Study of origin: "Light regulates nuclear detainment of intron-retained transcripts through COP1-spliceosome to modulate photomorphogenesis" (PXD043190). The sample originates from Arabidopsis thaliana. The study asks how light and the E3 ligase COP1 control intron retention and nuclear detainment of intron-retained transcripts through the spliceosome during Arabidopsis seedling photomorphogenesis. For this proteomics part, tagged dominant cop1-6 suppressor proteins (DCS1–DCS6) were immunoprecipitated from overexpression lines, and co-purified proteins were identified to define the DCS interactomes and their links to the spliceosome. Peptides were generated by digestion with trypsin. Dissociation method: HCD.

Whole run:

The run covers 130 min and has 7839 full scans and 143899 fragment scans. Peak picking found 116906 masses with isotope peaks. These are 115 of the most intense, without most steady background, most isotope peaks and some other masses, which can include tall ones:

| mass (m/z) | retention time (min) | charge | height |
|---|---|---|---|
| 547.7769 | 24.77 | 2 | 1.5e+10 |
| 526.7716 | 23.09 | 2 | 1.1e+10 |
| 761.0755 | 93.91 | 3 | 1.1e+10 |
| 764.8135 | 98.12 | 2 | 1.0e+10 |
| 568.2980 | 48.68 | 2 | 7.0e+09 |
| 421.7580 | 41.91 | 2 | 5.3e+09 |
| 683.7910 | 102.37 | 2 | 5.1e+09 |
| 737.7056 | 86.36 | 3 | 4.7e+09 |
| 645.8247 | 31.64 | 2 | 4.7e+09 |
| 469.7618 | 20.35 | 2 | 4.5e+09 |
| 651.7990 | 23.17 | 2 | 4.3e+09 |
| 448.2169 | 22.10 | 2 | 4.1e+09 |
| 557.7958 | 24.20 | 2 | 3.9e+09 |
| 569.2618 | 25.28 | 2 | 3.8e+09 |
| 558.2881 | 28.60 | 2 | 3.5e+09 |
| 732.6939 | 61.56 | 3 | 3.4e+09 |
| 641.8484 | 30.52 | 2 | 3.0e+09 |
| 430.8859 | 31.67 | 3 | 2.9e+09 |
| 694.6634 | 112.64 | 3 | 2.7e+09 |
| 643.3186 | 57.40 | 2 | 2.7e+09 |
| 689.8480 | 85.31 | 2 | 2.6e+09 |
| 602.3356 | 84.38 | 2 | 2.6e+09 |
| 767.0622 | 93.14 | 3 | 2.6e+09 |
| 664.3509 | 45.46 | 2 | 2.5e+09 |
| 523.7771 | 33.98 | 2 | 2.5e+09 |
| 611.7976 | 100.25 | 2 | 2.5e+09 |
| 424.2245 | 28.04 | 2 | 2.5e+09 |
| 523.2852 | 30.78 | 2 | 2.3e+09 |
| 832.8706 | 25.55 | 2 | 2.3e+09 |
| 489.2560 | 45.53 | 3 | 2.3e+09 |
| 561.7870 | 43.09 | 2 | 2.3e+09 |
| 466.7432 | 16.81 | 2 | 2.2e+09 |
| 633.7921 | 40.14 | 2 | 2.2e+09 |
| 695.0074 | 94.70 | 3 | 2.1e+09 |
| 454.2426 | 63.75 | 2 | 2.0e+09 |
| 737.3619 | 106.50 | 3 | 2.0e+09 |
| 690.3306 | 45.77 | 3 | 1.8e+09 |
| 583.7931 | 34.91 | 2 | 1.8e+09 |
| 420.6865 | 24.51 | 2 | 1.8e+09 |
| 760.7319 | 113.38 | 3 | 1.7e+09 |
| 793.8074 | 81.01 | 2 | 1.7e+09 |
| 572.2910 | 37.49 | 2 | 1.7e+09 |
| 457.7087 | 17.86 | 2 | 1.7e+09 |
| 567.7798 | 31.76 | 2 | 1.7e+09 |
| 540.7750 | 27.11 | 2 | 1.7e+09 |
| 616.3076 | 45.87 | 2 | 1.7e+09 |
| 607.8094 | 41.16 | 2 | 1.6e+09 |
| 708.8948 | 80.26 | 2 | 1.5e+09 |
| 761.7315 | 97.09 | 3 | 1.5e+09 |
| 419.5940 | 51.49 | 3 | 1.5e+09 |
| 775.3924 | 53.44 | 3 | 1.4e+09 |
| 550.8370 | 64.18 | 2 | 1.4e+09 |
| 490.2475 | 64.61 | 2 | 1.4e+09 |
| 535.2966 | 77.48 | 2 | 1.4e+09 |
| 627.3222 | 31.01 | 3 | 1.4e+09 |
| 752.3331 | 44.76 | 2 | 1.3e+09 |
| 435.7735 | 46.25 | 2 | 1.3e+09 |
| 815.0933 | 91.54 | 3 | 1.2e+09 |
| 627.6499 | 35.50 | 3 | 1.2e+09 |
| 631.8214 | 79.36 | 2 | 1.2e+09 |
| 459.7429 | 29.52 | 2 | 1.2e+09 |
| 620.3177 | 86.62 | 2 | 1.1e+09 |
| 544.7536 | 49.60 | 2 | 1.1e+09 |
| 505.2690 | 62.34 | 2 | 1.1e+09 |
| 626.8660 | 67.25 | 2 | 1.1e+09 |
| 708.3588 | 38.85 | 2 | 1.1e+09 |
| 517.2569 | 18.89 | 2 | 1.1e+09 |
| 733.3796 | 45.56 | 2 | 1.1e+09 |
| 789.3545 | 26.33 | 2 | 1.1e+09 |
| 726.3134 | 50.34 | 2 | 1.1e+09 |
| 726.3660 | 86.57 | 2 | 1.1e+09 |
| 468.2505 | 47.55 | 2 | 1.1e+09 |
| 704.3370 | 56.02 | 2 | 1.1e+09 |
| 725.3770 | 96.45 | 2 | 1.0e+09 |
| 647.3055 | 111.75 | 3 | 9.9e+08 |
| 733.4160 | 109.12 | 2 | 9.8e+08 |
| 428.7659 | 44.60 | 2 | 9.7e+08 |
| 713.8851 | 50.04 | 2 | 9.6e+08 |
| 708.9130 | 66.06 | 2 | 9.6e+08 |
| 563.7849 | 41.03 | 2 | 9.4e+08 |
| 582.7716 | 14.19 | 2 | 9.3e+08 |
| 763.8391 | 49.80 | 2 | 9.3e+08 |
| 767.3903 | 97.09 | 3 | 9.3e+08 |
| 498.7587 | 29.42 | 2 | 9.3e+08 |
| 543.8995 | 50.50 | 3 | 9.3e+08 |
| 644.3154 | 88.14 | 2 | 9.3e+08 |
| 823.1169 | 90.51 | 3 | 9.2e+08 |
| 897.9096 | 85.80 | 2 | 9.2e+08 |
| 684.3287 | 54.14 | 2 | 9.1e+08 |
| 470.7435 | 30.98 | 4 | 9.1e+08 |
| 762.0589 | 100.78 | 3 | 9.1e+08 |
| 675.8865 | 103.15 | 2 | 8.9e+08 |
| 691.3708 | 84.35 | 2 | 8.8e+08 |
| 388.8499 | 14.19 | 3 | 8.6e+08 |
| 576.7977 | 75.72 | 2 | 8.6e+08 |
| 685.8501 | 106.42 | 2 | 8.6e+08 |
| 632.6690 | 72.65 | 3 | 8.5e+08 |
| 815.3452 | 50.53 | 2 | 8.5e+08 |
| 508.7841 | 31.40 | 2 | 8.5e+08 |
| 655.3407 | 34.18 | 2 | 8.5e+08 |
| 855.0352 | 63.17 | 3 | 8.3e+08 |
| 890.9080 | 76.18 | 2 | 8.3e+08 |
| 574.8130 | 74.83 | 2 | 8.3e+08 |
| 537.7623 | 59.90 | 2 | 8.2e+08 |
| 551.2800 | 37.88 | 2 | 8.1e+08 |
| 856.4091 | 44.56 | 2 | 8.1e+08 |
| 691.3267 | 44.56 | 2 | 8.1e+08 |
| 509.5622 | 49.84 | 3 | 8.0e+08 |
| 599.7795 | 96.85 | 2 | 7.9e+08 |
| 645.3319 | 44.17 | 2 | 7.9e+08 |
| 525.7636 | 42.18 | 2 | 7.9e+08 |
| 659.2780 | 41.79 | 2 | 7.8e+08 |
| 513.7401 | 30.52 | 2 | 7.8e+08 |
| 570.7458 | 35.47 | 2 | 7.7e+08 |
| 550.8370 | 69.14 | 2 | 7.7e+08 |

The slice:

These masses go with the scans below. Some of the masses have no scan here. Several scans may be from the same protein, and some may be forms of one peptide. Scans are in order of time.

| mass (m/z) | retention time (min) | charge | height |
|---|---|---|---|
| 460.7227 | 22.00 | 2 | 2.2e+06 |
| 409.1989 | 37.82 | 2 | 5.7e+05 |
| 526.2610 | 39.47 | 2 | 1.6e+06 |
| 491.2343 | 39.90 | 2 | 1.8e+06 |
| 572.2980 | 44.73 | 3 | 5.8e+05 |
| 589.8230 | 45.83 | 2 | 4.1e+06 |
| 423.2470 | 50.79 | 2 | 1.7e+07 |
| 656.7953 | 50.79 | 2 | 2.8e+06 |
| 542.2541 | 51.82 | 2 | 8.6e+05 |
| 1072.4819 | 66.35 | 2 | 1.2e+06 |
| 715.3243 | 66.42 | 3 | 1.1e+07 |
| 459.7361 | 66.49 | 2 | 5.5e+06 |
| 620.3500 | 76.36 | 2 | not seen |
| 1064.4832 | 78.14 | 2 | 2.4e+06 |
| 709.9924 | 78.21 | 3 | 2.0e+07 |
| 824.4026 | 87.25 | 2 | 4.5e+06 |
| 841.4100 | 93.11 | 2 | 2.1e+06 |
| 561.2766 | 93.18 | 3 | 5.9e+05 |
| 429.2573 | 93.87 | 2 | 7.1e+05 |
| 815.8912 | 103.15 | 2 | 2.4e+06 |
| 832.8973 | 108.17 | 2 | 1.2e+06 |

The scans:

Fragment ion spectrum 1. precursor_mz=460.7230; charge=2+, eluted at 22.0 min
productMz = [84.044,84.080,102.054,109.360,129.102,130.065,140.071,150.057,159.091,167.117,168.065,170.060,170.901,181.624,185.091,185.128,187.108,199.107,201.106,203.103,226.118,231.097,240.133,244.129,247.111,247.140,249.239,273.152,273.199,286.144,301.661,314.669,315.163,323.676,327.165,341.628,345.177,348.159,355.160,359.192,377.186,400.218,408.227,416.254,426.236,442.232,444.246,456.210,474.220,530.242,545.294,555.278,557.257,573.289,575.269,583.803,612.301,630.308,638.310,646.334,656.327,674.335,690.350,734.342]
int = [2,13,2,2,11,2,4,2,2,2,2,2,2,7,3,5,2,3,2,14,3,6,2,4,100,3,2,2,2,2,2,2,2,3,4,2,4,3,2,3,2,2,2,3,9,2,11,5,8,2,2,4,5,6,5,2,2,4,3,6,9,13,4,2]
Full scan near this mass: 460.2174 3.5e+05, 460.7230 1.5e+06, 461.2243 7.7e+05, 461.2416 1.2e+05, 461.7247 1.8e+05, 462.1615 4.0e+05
Peaks accounted for: imm E-H2O = 84.044 | imm K-NH3 = 84.080 | imm E = 102.054 | y1 = 150.057 | TP internal = 199.107 | a2 = 203.103 | b2 = 231.097 | KD internal = 244.129 | y2 = 247.111 | y3 = 348.159 | b3 = 359.192 | KDVT internal = 444.246 | b4-H2O = 456.210 | b4 = 474.220 | a5 = 545.294 | b5-H2O = 555.278 | b5 = 573.289 | b6-H2O = 656.327 | b6 = 674.335 | y6 = 690.350
Rank 1: TEKDVTPM
Estimated confidence: confident

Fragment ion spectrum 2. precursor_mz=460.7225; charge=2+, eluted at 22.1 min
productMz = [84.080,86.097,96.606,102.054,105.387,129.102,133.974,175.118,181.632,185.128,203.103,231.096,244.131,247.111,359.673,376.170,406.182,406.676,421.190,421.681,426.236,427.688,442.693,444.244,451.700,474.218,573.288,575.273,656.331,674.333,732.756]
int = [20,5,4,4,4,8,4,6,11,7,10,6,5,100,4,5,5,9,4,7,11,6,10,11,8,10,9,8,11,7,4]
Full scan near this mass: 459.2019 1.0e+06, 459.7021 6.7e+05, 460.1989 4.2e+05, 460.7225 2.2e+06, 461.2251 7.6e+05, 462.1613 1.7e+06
Same precursor as scan 1 and at about the same time. The peaks in common include scan 1's b2, b4, b5, b6 and y2.
Peaks accounted for: imm K-NH3 = 84.080 | imm E = 102.054 | a2 = 203.103 | b2 = 231.096 | y2 = 247.111 | KDVT internal = 444.244 | b4 = 474.218 | b5 = 573.288 | b6-H2O = 656.331 | b6 = 674.333
Rank 1: TEKDVTPM
Estimated confidence: probable

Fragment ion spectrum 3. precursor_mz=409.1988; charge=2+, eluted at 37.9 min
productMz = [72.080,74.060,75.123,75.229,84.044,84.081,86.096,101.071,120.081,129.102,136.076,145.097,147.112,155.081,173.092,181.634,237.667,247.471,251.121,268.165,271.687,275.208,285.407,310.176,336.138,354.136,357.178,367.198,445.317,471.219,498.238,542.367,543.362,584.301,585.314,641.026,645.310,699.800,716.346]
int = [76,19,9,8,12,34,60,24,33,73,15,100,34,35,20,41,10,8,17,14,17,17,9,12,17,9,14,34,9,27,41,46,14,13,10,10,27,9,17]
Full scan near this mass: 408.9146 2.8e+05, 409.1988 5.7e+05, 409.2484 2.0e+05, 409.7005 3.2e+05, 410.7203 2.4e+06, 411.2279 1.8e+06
Peaks accounted for: a1 = 74.060 | imm K-NH3 = 84.081 | imm F = 120.081 | y1-H2O = 129.102 | imm Y = 136.076 | a2 = 145.097 | y1 = 147.112 | b2-H2O = 155.081 | b2 = 173.092 | y2 = 310.176 | FMG internal = 336.138 | y3 = 367.198 | y4 = 498.238 | y5 = 645.310 | y6 = 716.346
Rank 1: TAFMGYK
Estimated confidence: confident

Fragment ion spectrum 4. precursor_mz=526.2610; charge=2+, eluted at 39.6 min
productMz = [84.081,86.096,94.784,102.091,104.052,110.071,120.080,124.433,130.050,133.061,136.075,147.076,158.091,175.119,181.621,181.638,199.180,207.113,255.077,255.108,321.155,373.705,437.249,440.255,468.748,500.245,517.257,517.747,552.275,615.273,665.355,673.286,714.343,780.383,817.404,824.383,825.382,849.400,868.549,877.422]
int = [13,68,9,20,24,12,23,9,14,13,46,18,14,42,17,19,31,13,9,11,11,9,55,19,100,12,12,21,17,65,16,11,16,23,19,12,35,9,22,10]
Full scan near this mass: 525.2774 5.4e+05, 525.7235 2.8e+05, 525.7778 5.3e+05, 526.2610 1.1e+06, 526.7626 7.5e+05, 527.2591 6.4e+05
Peaks accounted for: imm L/I = 86.096 | imm Y = 136.075 | y1-NH3 = 158.091 | y1 = 175.119 | b2-NH3 = 255.108 | y2-NH3 = 321.155 | y3 = 437.249 | y7^2+ = 468.748 | b4 = 500.245 | precursor-H2O^2+ = 517.257 | precursor-NH3^2+ = 517.747 | y4 = 552.275 | b5 = 615.273 | y5 = 665.355 | b6 = 714.343 | y6 = 780.383
Rank 1: DRDLDVYR
Estimated confidence: confident

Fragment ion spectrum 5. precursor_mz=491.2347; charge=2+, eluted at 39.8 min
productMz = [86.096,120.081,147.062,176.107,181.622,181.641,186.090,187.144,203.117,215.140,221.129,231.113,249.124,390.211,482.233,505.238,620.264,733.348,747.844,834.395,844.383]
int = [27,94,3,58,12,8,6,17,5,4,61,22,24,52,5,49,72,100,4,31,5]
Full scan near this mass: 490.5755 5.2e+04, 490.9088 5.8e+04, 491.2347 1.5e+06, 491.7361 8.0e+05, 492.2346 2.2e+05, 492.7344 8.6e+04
Peaks accounted for: imm L/I = 86.096 | imm F = 120.081 | TL-CO internal = 187.144 | TL internal = 215.140 | a2 = 221.129 | b2-H2O = 231.113 | b2 = 249.124 | y4 = 390.211 | precursor-H2O^2+ = 482.233 | y5 = 505.238 | y6 = 620.264 | y7 = 733.348 | y8 = 834.395
Rank 1: FTLDDGTGR
Estimated confidence: confident

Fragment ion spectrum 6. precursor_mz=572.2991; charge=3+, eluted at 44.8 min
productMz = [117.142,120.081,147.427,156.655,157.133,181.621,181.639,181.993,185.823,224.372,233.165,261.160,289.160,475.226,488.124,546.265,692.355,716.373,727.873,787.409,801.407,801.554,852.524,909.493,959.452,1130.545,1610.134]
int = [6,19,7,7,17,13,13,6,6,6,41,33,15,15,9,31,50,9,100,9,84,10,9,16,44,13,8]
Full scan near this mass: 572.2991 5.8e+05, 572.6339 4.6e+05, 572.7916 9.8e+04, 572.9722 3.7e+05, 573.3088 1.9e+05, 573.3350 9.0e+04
Peaks accounted for: imm F = 120.081 | a2 = 233.165 | b2 = 261.160 | y2 = 289.160 | y4 = 475.226 | y5 = 546.265 | y13^2+ = 692.355 | y14^2+ = 727.873 | y15^2+ = 801.407 | y11 = 1130.545
Rank 1: IFAPRPVATTDAGENR
Estimated confidence: confident

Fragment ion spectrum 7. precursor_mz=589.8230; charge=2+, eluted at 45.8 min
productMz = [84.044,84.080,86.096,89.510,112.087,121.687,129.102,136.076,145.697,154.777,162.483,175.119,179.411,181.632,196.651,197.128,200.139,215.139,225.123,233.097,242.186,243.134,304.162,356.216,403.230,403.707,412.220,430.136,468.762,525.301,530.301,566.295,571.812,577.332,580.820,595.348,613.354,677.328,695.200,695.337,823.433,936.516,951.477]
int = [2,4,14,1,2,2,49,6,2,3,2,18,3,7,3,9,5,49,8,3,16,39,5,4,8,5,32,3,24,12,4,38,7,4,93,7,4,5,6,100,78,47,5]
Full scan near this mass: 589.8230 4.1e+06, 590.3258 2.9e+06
Peaks accounted for: imm E-H2O = 84.044 | imm K-NH3 = 84.080 | imm L/I = 86.096 | imm R-NH3 = 112.087 | imm Y = 136.076 | y1 = 175.119 | a2 = 215.139 | b2-H2O = 225.123 | LK internal = 242.186 | b2 = 243.134 | y2 = 304.162 | b3 = 356.216 | y3 = 403.230 | y6-NH3^2+ = 403.707 | y6^2+ = 412.220 | y7^2+ = 468.762 | y8^2+ = 525.301 | y4 = 566.295 | precursor-H2O^2+ = 580.820 | b5-H2O = 595.348 | b5 = 613.354 | y5-H2O = 677.328 | y5 = 695.337 | y6 = 823.433 | y7 = 936.516
Rank 1: ELLKEYVER
Estimated confidence: confident

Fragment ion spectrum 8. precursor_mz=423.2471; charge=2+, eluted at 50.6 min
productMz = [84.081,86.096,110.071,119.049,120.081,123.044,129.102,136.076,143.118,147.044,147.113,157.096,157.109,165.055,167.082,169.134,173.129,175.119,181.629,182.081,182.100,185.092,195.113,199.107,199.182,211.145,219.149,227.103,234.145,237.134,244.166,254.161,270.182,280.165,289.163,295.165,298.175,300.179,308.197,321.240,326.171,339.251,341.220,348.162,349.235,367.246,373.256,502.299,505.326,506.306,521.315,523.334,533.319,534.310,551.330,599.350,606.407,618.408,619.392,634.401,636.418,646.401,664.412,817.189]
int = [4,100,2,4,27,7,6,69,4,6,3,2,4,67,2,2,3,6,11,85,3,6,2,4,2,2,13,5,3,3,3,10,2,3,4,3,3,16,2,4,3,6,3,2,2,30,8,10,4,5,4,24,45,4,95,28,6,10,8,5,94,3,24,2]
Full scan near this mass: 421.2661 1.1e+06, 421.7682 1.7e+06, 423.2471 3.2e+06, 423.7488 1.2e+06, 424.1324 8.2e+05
Peaks accounted for: imm L/I = 86.096 | imm Y = 136.076 | PS-CO internal = 157.096 | PS-H2O internal = 167.082 | y1 = 182.081 | PS internal = 185.092 | PI internal = 211.145 | b2-NH3 = 237.134 | b2 = 254.161 | IPS-H2O internal = 280.165 | y2 = 295.165 | IPS internal = 298.175 | PIP internal = 308.197 | a3 = 339.251 | b3-H2O = 349.235 | b3 = 367.246 | a5 = 523.334 | b5-H2O = 533.319 | b5 = 551.330 | a6 = 636.418 | b6-H2O = 646.401 | b6 = 664.412
Rank 1: RPIPSIY
Estimated confidence: probable

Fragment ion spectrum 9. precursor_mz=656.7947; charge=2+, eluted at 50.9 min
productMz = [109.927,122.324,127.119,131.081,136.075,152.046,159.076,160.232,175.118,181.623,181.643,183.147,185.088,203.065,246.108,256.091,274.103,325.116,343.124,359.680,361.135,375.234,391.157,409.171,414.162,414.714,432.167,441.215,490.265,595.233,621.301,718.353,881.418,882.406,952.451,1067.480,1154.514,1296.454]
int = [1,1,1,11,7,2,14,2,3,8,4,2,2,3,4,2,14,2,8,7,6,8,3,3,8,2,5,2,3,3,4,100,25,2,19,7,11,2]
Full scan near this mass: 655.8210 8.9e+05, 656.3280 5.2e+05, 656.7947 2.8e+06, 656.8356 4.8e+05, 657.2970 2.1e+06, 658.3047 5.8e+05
Peaks accounted for: a2 = 131.081 | imm Y = 136.075 | b2 = 159.076 | y1 = 175.118 | SD internal = 203.065 | b3 = 246.108 | ASD-H2O internal = 256.091 | ASD internal = 274.103 | b4-H2O = 343.124 | y6^2+ = 359.680 | b4 = 361.135 | y3 = 375.234 | b5-H2O = 414.162 | b5 = 432.167 | y7^2+ = 441.215 | y4 = 490.265 | b6 = 595.233 | y5 = 621.301 | y6 = 718.353 | y7 = 881.418 | y8 = 952.451 | y9 = 1067.480 | y10 = 1154.514
Rank 1: SASDAYPMDISR
Estimated confidence: confident

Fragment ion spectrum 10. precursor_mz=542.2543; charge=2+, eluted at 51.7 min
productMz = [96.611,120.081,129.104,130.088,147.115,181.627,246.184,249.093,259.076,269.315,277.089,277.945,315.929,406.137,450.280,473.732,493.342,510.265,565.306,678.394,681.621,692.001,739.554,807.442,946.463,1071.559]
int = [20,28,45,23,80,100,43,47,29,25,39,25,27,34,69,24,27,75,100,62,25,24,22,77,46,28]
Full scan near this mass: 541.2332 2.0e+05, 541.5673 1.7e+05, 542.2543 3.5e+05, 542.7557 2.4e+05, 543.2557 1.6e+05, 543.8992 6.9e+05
Peaks accounted for: imm F = 120.081 | y1-H2O = 129.104 | y1-NH3 = 130.088 | y1 = 147.115 | y2 = 246.184 | a2 = 249.093 | b2-H2O = 259.076 | b2 = 277.089 | b3 = 406.137 | y4 = 450.280 | precursor-CH4SO^2+ = 510.265 | y5 = 565.306 | y6 = 678.394 | y7 = 807.442
Rank 1: M[Oxidation]EEIDGFVK
Estimated confidence: confident

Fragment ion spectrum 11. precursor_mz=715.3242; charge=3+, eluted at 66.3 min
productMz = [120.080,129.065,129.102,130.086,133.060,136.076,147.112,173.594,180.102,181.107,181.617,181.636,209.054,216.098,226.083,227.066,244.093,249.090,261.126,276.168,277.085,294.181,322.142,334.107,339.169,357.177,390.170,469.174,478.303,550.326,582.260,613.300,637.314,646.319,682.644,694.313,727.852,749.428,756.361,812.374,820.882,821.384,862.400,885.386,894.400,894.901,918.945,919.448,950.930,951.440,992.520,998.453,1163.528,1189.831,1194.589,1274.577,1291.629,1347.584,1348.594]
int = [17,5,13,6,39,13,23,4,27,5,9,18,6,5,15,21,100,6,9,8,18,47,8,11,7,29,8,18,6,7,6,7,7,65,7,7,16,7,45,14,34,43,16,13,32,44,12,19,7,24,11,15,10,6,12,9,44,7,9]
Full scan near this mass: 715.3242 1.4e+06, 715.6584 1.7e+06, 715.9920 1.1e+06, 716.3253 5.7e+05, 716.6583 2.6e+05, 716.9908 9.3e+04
Peaks accounted for: imm F = 120.080 | y1-H2O = 129.102 | y1-NH3 = 130.086 | imm Y = 136.076 | y1 = 147.112 | a2 = 216.098 | b2-H2O = 226.083 | b2-NH3 = 227.066 | b2 = 244.093 | M[Oxidation]E-CO internal = 249.090 | LM[Oxidation] internal = 261.126 | M[Oxidation]E internal = 277.085 | y2 = 294.181 | M[Oxidation]EG internal = 334.107 | b3-H2O = 339.169 | b3 = 357.177 | LM[Oxidation]E internal = 390.170 | y4 = 478.303 | y11-H2O^2+ = 637.314 | y11^2+ = 646.319 | y12^2+ = 727.852 | y6 = 749.428 | y13^2+ = 756.361 | y14-NH3^2+ = 812.374 | y14^2+ = 820.882 | y14^2+ 13C = 821.384 | y15-CH4SO^2+ = 862.400 | y15-H2O^2+ = 885.386 | y15^2+ = 894.400 | y15^2+ 13C = 894.901 | y8 = 992.520 | y11 = 1291.629
Rank 1: DQLM[Oxidation]EGYPSDQDRDAIFK
Estimated confidence: confident

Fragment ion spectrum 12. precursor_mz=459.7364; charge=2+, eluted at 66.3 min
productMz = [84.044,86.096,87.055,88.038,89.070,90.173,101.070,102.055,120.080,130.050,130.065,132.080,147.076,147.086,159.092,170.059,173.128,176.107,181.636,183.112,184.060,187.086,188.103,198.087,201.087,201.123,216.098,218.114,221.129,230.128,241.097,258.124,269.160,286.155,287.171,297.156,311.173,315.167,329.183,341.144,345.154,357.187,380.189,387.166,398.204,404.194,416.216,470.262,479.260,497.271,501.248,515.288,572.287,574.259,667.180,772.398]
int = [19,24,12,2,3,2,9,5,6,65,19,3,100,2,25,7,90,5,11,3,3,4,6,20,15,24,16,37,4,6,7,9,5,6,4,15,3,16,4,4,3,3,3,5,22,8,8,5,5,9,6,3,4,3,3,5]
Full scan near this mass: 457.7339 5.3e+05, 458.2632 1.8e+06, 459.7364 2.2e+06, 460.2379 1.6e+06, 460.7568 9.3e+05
Peaks accounted for: imm Q-NH3 = 84.044 | imm L/I = 86.096 | imm N = 87.055 | imm Q = 101.070 | y1-NH3 = 130.050 | y1 = 147.076 | imm W = 159.092 | a2 = 173.128 | b2-H2O = 183.112 | NT-CO internal = 188.103 | NT-H2O internal = 198.087 | y2-NH3 = 201.087 | b2 = 201.123 | NT internal = 216.098 | y2 = 218.114 | WA-CO internal = 230.128 | WA internal = 258.124 | VW internal = 286.155 | a3 = 287.171 | b3-H2O = 297.156 | LNT-H2O internal = 311.173 | b3 = 315.167 | LNT internal = 329.183 | y3-NH3 = 387.166 | b4-H2O = 398.204 | y3 = 404.194 | b4 = 416.216 | b5-H2O = 497.271 | NTVW internal = 501.248 | b5 = 515.288 | b7 = 772.398
Rank 1: SLNTVWAQ
Estimated confidence: confident

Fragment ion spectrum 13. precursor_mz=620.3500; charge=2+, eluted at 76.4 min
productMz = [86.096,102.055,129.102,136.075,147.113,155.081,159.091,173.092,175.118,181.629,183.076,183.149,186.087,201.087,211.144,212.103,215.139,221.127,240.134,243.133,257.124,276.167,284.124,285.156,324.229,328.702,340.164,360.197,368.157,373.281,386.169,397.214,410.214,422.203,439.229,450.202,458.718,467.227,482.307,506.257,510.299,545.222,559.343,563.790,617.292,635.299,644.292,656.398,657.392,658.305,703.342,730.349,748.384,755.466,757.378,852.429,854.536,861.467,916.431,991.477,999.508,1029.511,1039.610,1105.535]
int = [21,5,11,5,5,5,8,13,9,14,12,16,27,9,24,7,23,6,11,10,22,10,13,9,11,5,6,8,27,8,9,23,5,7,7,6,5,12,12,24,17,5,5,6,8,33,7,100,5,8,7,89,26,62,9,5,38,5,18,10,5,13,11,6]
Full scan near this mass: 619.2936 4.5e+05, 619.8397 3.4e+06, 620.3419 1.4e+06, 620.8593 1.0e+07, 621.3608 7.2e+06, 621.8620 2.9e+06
Peaks accounted for: imm L/I = 86.096 | a1 = 102.055 | y1-H2O = 129.102 | y1 = 147.113 | a2 = 173.092 | b2-H2O = 183.076 | b2 = 201.087 | AGQ internal = 257.124 | PAD internal = 284.124 | GQV internal = 285.156 | y6^2+ = 328.702 | b4-H2O = 368.157 | y3 = 373.281 | b4 = 386.169 | b5-H2O = 467.227 | y5 = 559.343 | y6 = 656.398 | y7 = 755.466 | y8 = 854.536 | y10 = 1039.610
Rank 1: EAGQVVPADLLK
Estimated confidence: confident
Likely also present: ELLVGKDDELLETETR, 3+, precursor 620.66. Ions: y1 = 175.118 | b2 = 243.133 | y2 = 276.167 | y4 = 506.257 | y5 = 635.299 | y6 = 748.384 | y7 = 861.467 | y9 = 1105.535

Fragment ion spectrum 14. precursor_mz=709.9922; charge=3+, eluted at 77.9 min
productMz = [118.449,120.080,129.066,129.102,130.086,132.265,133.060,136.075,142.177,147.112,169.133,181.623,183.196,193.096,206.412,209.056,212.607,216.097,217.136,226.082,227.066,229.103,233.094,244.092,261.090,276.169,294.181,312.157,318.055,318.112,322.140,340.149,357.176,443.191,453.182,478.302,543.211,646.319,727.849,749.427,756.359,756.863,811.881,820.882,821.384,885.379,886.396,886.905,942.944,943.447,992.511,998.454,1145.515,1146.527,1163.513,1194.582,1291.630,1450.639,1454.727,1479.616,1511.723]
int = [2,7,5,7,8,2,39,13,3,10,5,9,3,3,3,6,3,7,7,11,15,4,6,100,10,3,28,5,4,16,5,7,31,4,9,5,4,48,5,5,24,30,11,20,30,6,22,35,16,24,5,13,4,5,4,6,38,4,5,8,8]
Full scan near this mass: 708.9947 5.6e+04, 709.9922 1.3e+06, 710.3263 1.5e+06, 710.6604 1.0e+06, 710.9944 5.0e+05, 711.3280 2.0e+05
Against scan 11, the neutral mass is about 16.00 Da lighter. The peaks in common include that scan's y4, y6, y8, y11, y11^2+, y12^2+, y13^2+ and y14^2+. Shifted by that mass, divided by the ion's charge: that scan's y15^2+ to 886.396.
Peaks accounted for: imm F = 120.080 | y1-H2O = 129.102 | y1-NH3 = 130.086 | imm Y = 136.075 | y1 = 147.112 | a2 = 216.097 | b2-H2O = 226.082 | b2-NH3 = 227.066 | ME-CO internal = 233.094 | b2 = 244.092 | ME internal = 261.090 | y2-H2O = 276.169 | y2 = 294.181 | MEG internal = 318.112 | b3-NH3 = 340.149 | b3 = 357.176 | y4 = 478.302 | y11^2+ = 646.319 | y12^2+ = 727.849 | y6 = 749.427 | y13^2+ = 756.359 | y13^2+ 13C = 756.863 | y14-H2O^2+ = 811.881 | y14^2+ = 820.882 | y14^2+ 13C = 821.384 | y15^2+ = 886.396 | y15^2+ 13C = 886.905 | y16^2+ = 942.944 | y16^2+ 13C = 943.447 | y8 = 992.511 | y17-NH3^2+ = 998.454 | y10 = 1194.582 | y11 = 1291.630 | y13 = 1511.723
Rank 1: DQLMEGYPSDQDRDAIFK
Estimated confidence: confident

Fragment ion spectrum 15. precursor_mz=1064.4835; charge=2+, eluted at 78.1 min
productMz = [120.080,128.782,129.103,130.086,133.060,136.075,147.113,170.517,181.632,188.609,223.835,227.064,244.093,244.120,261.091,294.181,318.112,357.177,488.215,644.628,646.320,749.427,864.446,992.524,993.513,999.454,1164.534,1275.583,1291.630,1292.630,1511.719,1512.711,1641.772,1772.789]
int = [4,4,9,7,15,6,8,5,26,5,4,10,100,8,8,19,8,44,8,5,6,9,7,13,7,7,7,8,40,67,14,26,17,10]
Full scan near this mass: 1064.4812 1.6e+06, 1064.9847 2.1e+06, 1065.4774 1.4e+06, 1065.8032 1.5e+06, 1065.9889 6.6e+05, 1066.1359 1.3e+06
The same neutral mass as scan 14, in a different charge state and at about the same time. The peaks in common include scan 14's b3, y1, y2, y6, y8, y11, y11^2+ and y13.
Peaks accounted for: imm F = 120.080 | y1-H2O = 129.103 | y1-NH3 = 130.086 | imm Y = 136.075 | y1 = 147.113 | b2-NH3 = 227.064 | b2 = 244.093 | ME internal = 261.091 | y2 = 294.181 | MEG internal = 318.112 | b3 = 357.177 | b4 = 488.215 | y11^2+ = 646.320 | y6 = 749.427 | y7 = 864.446 | y8 = 992.524 | y11 = 1291.630 | y13 = 1511.719 | y13 13C = 1512.711
Rank 1: DQLMEGYPSDQDRDAIFK
Estimated confidence: confident

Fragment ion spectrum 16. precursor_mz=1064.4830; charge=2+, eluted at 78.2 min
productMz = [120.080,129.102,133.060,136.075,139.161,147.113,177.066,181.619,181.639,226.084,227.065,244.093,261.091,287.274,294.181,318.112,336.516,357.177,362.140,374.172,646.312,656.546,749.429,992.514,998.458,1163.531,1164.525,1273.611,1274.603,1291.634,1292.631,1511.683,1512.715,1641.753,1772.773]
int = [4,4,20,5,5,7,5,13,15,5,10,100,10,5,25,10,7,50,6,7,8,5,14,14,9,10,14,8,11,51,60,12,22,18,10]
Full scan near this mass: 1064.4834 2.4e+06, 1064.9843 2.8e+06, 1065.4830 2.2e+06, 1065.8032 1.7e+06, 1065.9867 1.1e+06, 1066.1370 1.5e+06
Same precursor as scan 15 and at about the same time. The peaks in common include that scan's b2, b3, y1, y2, y6, y8, y11 and y11^2+.
Peaks accounted for: imm F = 120.080 | y1-H2O = 129.102 | imm Y = 136.075 | y1 = 147.113 | b2-H2O = 226.084 | b2-NH3 = 227.065 | b2 = 244.093 | ME internal = 261.091 | y2 = 294.181 | MEG internal = 318.112 | b3 = 357.177 | LME internal = 374.172 | y11^2+ = 646.312 | y6 = 749.429 | y8 = 992.514 | y17-NH3^2+ = 998.458 | y11-H2O = 1273.611 | y11-NH3 = 1274.603 | y11 = 1291.634 | y11 13C = 1292.631
Rank 1: DQLMEGYPSDQDRDAIFK
Estimated confidence: probable

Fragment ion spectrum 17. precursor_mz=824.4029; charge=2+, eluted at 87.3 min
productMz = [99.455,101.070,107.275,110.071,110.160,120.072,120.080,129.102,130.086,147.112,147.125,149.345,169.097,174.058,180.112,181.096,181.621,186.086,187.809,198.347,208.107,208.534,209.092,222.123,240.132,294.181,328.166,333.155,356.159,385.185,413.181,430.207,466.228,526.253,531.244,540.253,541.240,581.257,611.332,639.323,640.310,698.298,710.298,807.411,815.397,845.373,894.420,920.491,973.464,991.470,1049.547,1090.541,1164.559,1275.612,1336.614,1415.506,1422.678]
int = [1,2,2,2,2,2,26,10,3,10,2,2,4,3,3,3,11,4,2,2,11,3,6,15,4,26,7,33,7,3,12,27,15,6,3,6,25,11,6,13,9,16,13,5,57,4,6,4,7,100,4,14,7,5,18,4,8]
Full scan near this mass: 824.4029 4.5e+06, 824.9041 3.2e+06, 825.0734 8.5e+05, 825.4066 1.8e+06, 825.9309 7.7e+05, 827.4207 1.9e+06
Peaks accounted for: a1 = 101.070 | imm F = 120.080 | y1-H2O = 129.102 | y1-NH3 = 130.086 | y1 = 147.112 | PA internal = 169.097 | GQ internal = 186.086 | b2-H2O = 208.107 | b2-NH3 = 209.092 | y2 = 294.181 | FGQ internal = 333.155 | b3-NH3 = 356.159 | b4-NH3 = 413.181 | b4 = 430.207 | y4 = 466.228 | PAIED internal = 526.253 | b5-H2O = 540.253 | b5-NH3 = 541.240 | y5 = 581.257 | b6-H2O = 639.323 | b6-NH3 = 640.310 | y6 = 710.298 | b8-H2O = 807.411 | precursor-H2O^2+ = 815.397 | y8 = 894.420 | b9-H2O = 920.491 | y9-H2O = 973.464 | y9 = 991.470 | b10-H2O = 1049.547 | y10 = 1090.541 | b11-H2O = 1164.559 | y12 = 1275.612 | b13-H2O = 1336.614 | y13 = 1422.678
Rank 1: QPFGQVPAIEDGDFK
Estimated confidence: confident

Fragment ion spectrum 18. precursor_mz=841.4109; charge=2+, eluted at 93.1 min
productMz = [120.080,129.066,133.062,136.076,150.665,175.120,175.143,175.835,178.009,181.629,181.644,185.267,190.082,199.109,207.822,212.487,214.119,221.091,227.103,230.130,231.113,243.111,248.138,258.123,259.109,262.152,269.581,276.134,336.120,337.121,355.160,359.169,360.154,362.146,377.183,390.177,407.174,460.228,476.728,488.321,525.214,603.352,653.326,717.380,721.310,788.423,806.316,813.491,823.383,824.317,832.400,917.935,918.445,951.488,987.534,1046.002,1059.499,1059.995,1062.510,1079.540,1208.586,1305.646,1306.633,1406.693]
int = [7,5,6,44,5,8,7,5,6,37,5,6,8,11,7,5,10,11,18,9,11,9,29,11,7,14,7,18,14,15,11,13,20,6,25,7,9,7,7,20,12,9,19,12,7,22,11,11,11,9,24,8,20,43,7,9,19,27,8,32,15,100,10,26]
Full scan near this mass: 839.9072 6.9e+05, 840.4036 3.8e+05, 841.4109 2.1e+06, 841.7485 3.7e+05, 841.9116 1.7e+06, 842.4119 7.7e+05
Peaks accounted for: imm F = 120.080 | imm Y = 136.076 | y1 = 175.120 | TP internal = 199.109 | PE internal = 227.103 | a2 = 248.138 | b2-H2O = 258.123 | b2-NH3 = 259.109 | y2 = 262.152 | b2 = 276.134 | PEQ internal = 355.160 | b3-H2O = 359.169 | b3-NH3 = 360.154 | b3 = 377.183 | y4 = 488.321 | y5 = 603.352 | y11^2+ = 653.326 | y6 = 717.380 | y7 = 788.423 | precursor-H2O^2+ = 832.400 | y8 = 951.488 | y9-NH3 = 1062.510 | y9 = 1079.540 | y10 = 1208.586 | y11 = 1305.646 | y12 = 1406.693
Rank 1: QFTPEQYANDLISR
Estimated confidence: confident

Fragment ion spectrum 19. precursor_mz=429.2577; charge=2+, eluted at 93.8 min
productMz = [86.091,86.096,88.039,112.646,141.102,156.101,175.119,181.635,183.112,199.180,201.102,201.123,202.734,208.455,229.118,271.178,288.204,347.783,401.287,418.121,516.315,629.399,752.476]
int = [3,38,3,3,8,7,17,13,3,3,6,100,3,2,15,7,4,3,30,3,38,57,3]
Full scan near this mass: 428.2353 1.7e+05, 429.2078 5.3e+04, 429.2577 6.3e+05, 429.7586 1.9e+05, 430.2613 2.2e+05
Peaks accounted for: imm L/I = 86.096 | imm D = 88.039 | y1 = 175.119 | a2 = 201.123 | b2 = 229.118 | y2-NH3 = 271.178 | y2 = 288.204 | y3 = 401.287 | y4 = 516.315 | y5 = 629.399
Rank 1: LDLDLIR
Estimated confidence: probable
Close rivals: DLEVLLR (unlikely)
The evidence is split between these peptides.

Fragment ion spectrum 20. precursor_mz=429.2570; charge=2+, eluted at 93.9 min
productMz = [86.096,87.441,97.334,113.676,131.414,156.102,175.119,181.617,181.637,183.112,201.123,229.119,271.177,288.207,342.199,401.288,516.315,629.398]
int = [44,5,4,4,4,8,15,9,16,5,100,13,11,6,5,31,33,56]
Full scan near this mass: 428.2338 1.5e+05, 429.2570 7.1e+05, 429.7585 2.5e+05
Same precursor as scan 19 and at about the same time. The peaks in common include that scan's b2, y1, y2, y3, y4 and y5.
Peaks accounted for: imm L/I = 86.096 | y1 = 175.119 | a2 = 201.123 | b2 = 229.119 | y2-NH3 = 271.177 | y2 = 288.207 | b3 = 342.199 | y3 = 401.288 | y4 = 516.315 | y5 = 629.398
Rank 1: LDLDLIR
Estimated confidence: likely
Close rivals: DLEVLLR (unlikely)
The evidence is split between these peptides.

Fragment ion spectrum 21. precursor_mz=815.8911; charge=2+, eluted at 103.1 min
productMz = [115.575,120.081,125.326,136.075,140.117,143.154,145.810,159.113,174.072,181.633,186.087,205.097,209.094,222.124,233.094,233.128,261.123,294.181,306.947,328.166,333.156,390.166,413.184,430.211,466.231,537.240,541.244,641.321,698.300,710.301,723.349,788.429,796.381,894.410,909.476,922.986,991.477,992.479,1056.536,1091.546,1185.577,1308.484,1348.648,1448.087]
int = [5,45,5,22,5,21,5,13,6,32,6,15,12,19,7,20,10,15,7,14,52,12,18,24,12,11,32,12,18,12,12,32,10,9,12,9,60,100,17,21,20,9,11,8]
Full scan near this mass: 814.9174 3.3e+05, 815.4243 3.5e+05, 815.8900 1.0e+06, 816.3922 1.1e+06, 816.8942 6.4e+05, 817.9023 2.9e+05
Relative to scan 17, this peptide measures about 17.02 Da lighter. Shared peaks include that scan's y2, y4, y6 and y9. Moved by the same mass: that scan's b4 to 413.184.
Peaks accounted for: imm F = 120.081 | b2 = 209.094 | y2 = 294.181 | a3 = 328.166 | FGQ internal = 333.156 | b4 = 413.184 | PFGQ internal = 430.211 | y4 = 466.231 | b5 = 541.244 | y6 = 710.301 | y9 = 991.477
Rank 1: [Gln->pyro-Glu]-QPFGQVPAIEDGDFK
Estimated confidence: confident

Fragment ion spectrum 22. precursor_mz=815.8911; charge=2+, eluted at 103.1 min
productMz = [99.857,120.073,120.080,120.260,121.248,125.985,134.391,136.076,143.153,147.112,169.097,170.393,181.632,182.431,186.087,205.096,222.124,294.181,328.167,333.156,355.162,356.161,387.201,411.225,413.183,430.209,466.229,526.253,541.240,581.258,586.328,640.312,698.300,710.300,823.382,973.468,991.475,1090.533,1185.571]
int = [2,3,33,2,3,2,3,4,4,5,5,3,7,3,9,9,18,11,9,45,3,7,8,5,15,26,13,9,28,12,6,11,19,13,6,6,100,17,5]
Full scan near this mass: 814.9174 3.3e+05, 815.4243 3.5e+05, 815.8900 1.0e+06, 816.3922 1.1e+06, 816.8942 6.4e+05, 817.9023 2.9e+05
Same precursor as scan 21 and at about the same time. The peaks in common include scan 21's b4, b5, y2, y4, y6 and y9.
Peaks accounted for: imm F = 120.080 | y1 = 147.112 | PA internal = 169.097 | GQ internal = 186.087 | FG internal = 205.096 | y2 = 294.181 | a3 = 328.167 | FGQ internal = 333.156 | b3 = 356.161 | PAIE internal = 411.225 | b4 = 413.183 | PFGQ internal = 430.209 | y4 = 466.229 | PAIED internal = 526.253 | b5 = 541.240 | y5 = 581.258 | b6 = 640.312 | y6 = 710.300 | y7 = 823.382 | y9-H2O = 973.468 | y9 = 991.475 | y10 = 1090.533
Rank 1: [Gln->pyro-Glu]-QPFGQVPAIEDGDFK
Estimated confidence: confident

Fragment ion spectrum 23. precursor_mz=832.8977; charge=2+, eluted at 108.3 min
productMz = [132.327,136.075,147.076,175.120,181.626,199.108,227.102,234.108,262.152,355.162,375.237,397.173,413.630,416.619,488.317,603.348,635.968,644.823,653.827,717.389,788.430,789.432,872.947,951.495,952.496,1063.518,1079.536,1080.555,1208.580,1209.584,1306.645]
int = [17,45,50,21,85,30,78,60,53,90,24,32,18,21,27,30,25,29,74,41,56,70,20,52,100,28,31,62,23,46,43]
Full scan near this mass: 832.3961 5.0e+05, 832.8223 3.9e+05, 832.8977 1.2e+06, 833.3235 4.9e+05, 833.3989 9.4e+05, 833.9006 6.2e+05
Relative to scan 18, this peptide measures about 17.03 Da lighter. Recurring here: that scan's y2, y4, y5, y6, y7, y8, y9 and y10.
Peaks accounted for: imm Y = 136.075 | y1 = 175.120 | y2 = 262.152 | PEQ internal = 355.162 | y3 = 375.237 | y4 = 488.317 | y5 = 603.348 | y11-NH3^2+ = 644.823 | y6 = 717.389 | y7 = 788.430 | y8 = 951.495 | y9 = 1079.536 | y10 = 1208.580
Rank 1: [Gln->pyro-Glu]-QFTPEQYANDLISR
Estimated confidence: confident

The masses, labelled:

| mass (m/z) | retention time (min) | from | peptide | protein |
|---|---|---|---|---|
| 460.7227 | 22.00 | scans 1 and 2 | TEKDVTPM | ARP1 |
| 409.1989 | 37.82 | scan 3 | TAFMGYK | ARP1 |
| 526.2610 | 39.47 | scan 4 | DRDLDVYR | THF1 |
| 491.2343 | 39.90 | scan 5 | FTLDDGTGR | RPA2A |
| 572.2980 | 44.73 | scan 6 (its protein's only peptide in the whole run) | IFAPRPVATTDAGENR | Alpha/beta-Hydrolases superfamily protein (A4IJ41) (rests on one peptide) |
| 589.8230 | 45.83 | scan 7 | ELLKEYVER | THF1 |
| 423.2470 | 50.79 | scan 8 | RPIPSIY | THF1 |
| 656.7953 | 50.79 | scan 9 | SASDAYPMDISR | At1g29670 |
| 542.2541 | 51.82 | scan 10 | M[Oxidation]EEIDGFVK | NADH dehydrogenase [ubiquinone] 1 alpha subcomplex subunit 12 (Q8RXY1) |
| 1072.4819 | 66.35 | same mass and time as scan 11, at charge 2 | DQLM[Oxidation]EGYPSDQDRDAIFK | THF1 |
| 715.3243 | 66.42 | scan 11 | DQLM[Oxidation]EGYPSDQDRDAIFK | THF1 |
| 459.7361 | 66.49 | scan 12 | SLNTVWAQ | ARP1 |
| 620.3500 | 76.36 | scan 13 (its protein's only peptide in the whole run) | EAGQVVPADLLK | RH5 (rests on one peptide) |
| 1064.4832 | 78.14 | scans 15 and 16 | DQLMEGYPSDQDRDAIFK | THF1 |
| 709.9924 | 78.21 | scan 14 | DQLMEGYPSDQDRDAIFK | THF1 |
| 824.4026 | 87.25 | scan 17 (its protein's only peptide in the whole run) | QPFGQVPAIEDGDFK | GSTF12 (rests on one peptide) |
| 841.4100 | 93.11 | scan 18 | QFTPEQYANDLISR | At1g29670 |
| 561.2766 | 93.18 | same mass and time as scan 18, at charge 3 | QFTPEQYANDLISR | At1g29670 |
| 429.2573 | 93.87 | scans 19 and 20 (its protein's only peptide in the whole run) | LDLDLIR | Histone-lysine N-methyltransferase, H3 lysine-79 specific-like protein (F4HPT1) (rests on one peptide) |
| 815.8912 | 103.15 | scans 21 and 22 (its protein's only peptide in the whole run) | [Gln->pyro-Glu]-QPFGQVPAIEDGDFK | GSTF12 (rests on one peptide) |
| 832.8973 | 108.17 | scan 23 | [Gln->pyro-Glu]-QFTPEQYANDLISR | At1g29670 |

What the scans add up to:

- Scans 1, 2, 3 and 12: 3 peptides of Large ribosomal subunit protein uL3z (ARP1, P17094). These scans cover residues 44-50, 101-108 and 305-312 of its 389 residues.
- Scans 4, 7, 8, 11, 14, 15 and 16: 4 peptides of Protein THYLAKOID FORMATION 1, chloroplastic (THF1, Q9SKT0). These scans cover residues 80-86, 121-138, 237-244 and 255-263 of its 300 residues.
- Scans 9, 18 and 23: 2 peptides of GDSL esterase/lipase At1g29670 (At1g29670, Q9C7N4). These scans cover residues 186-199 and 348-359 of its 363 residues.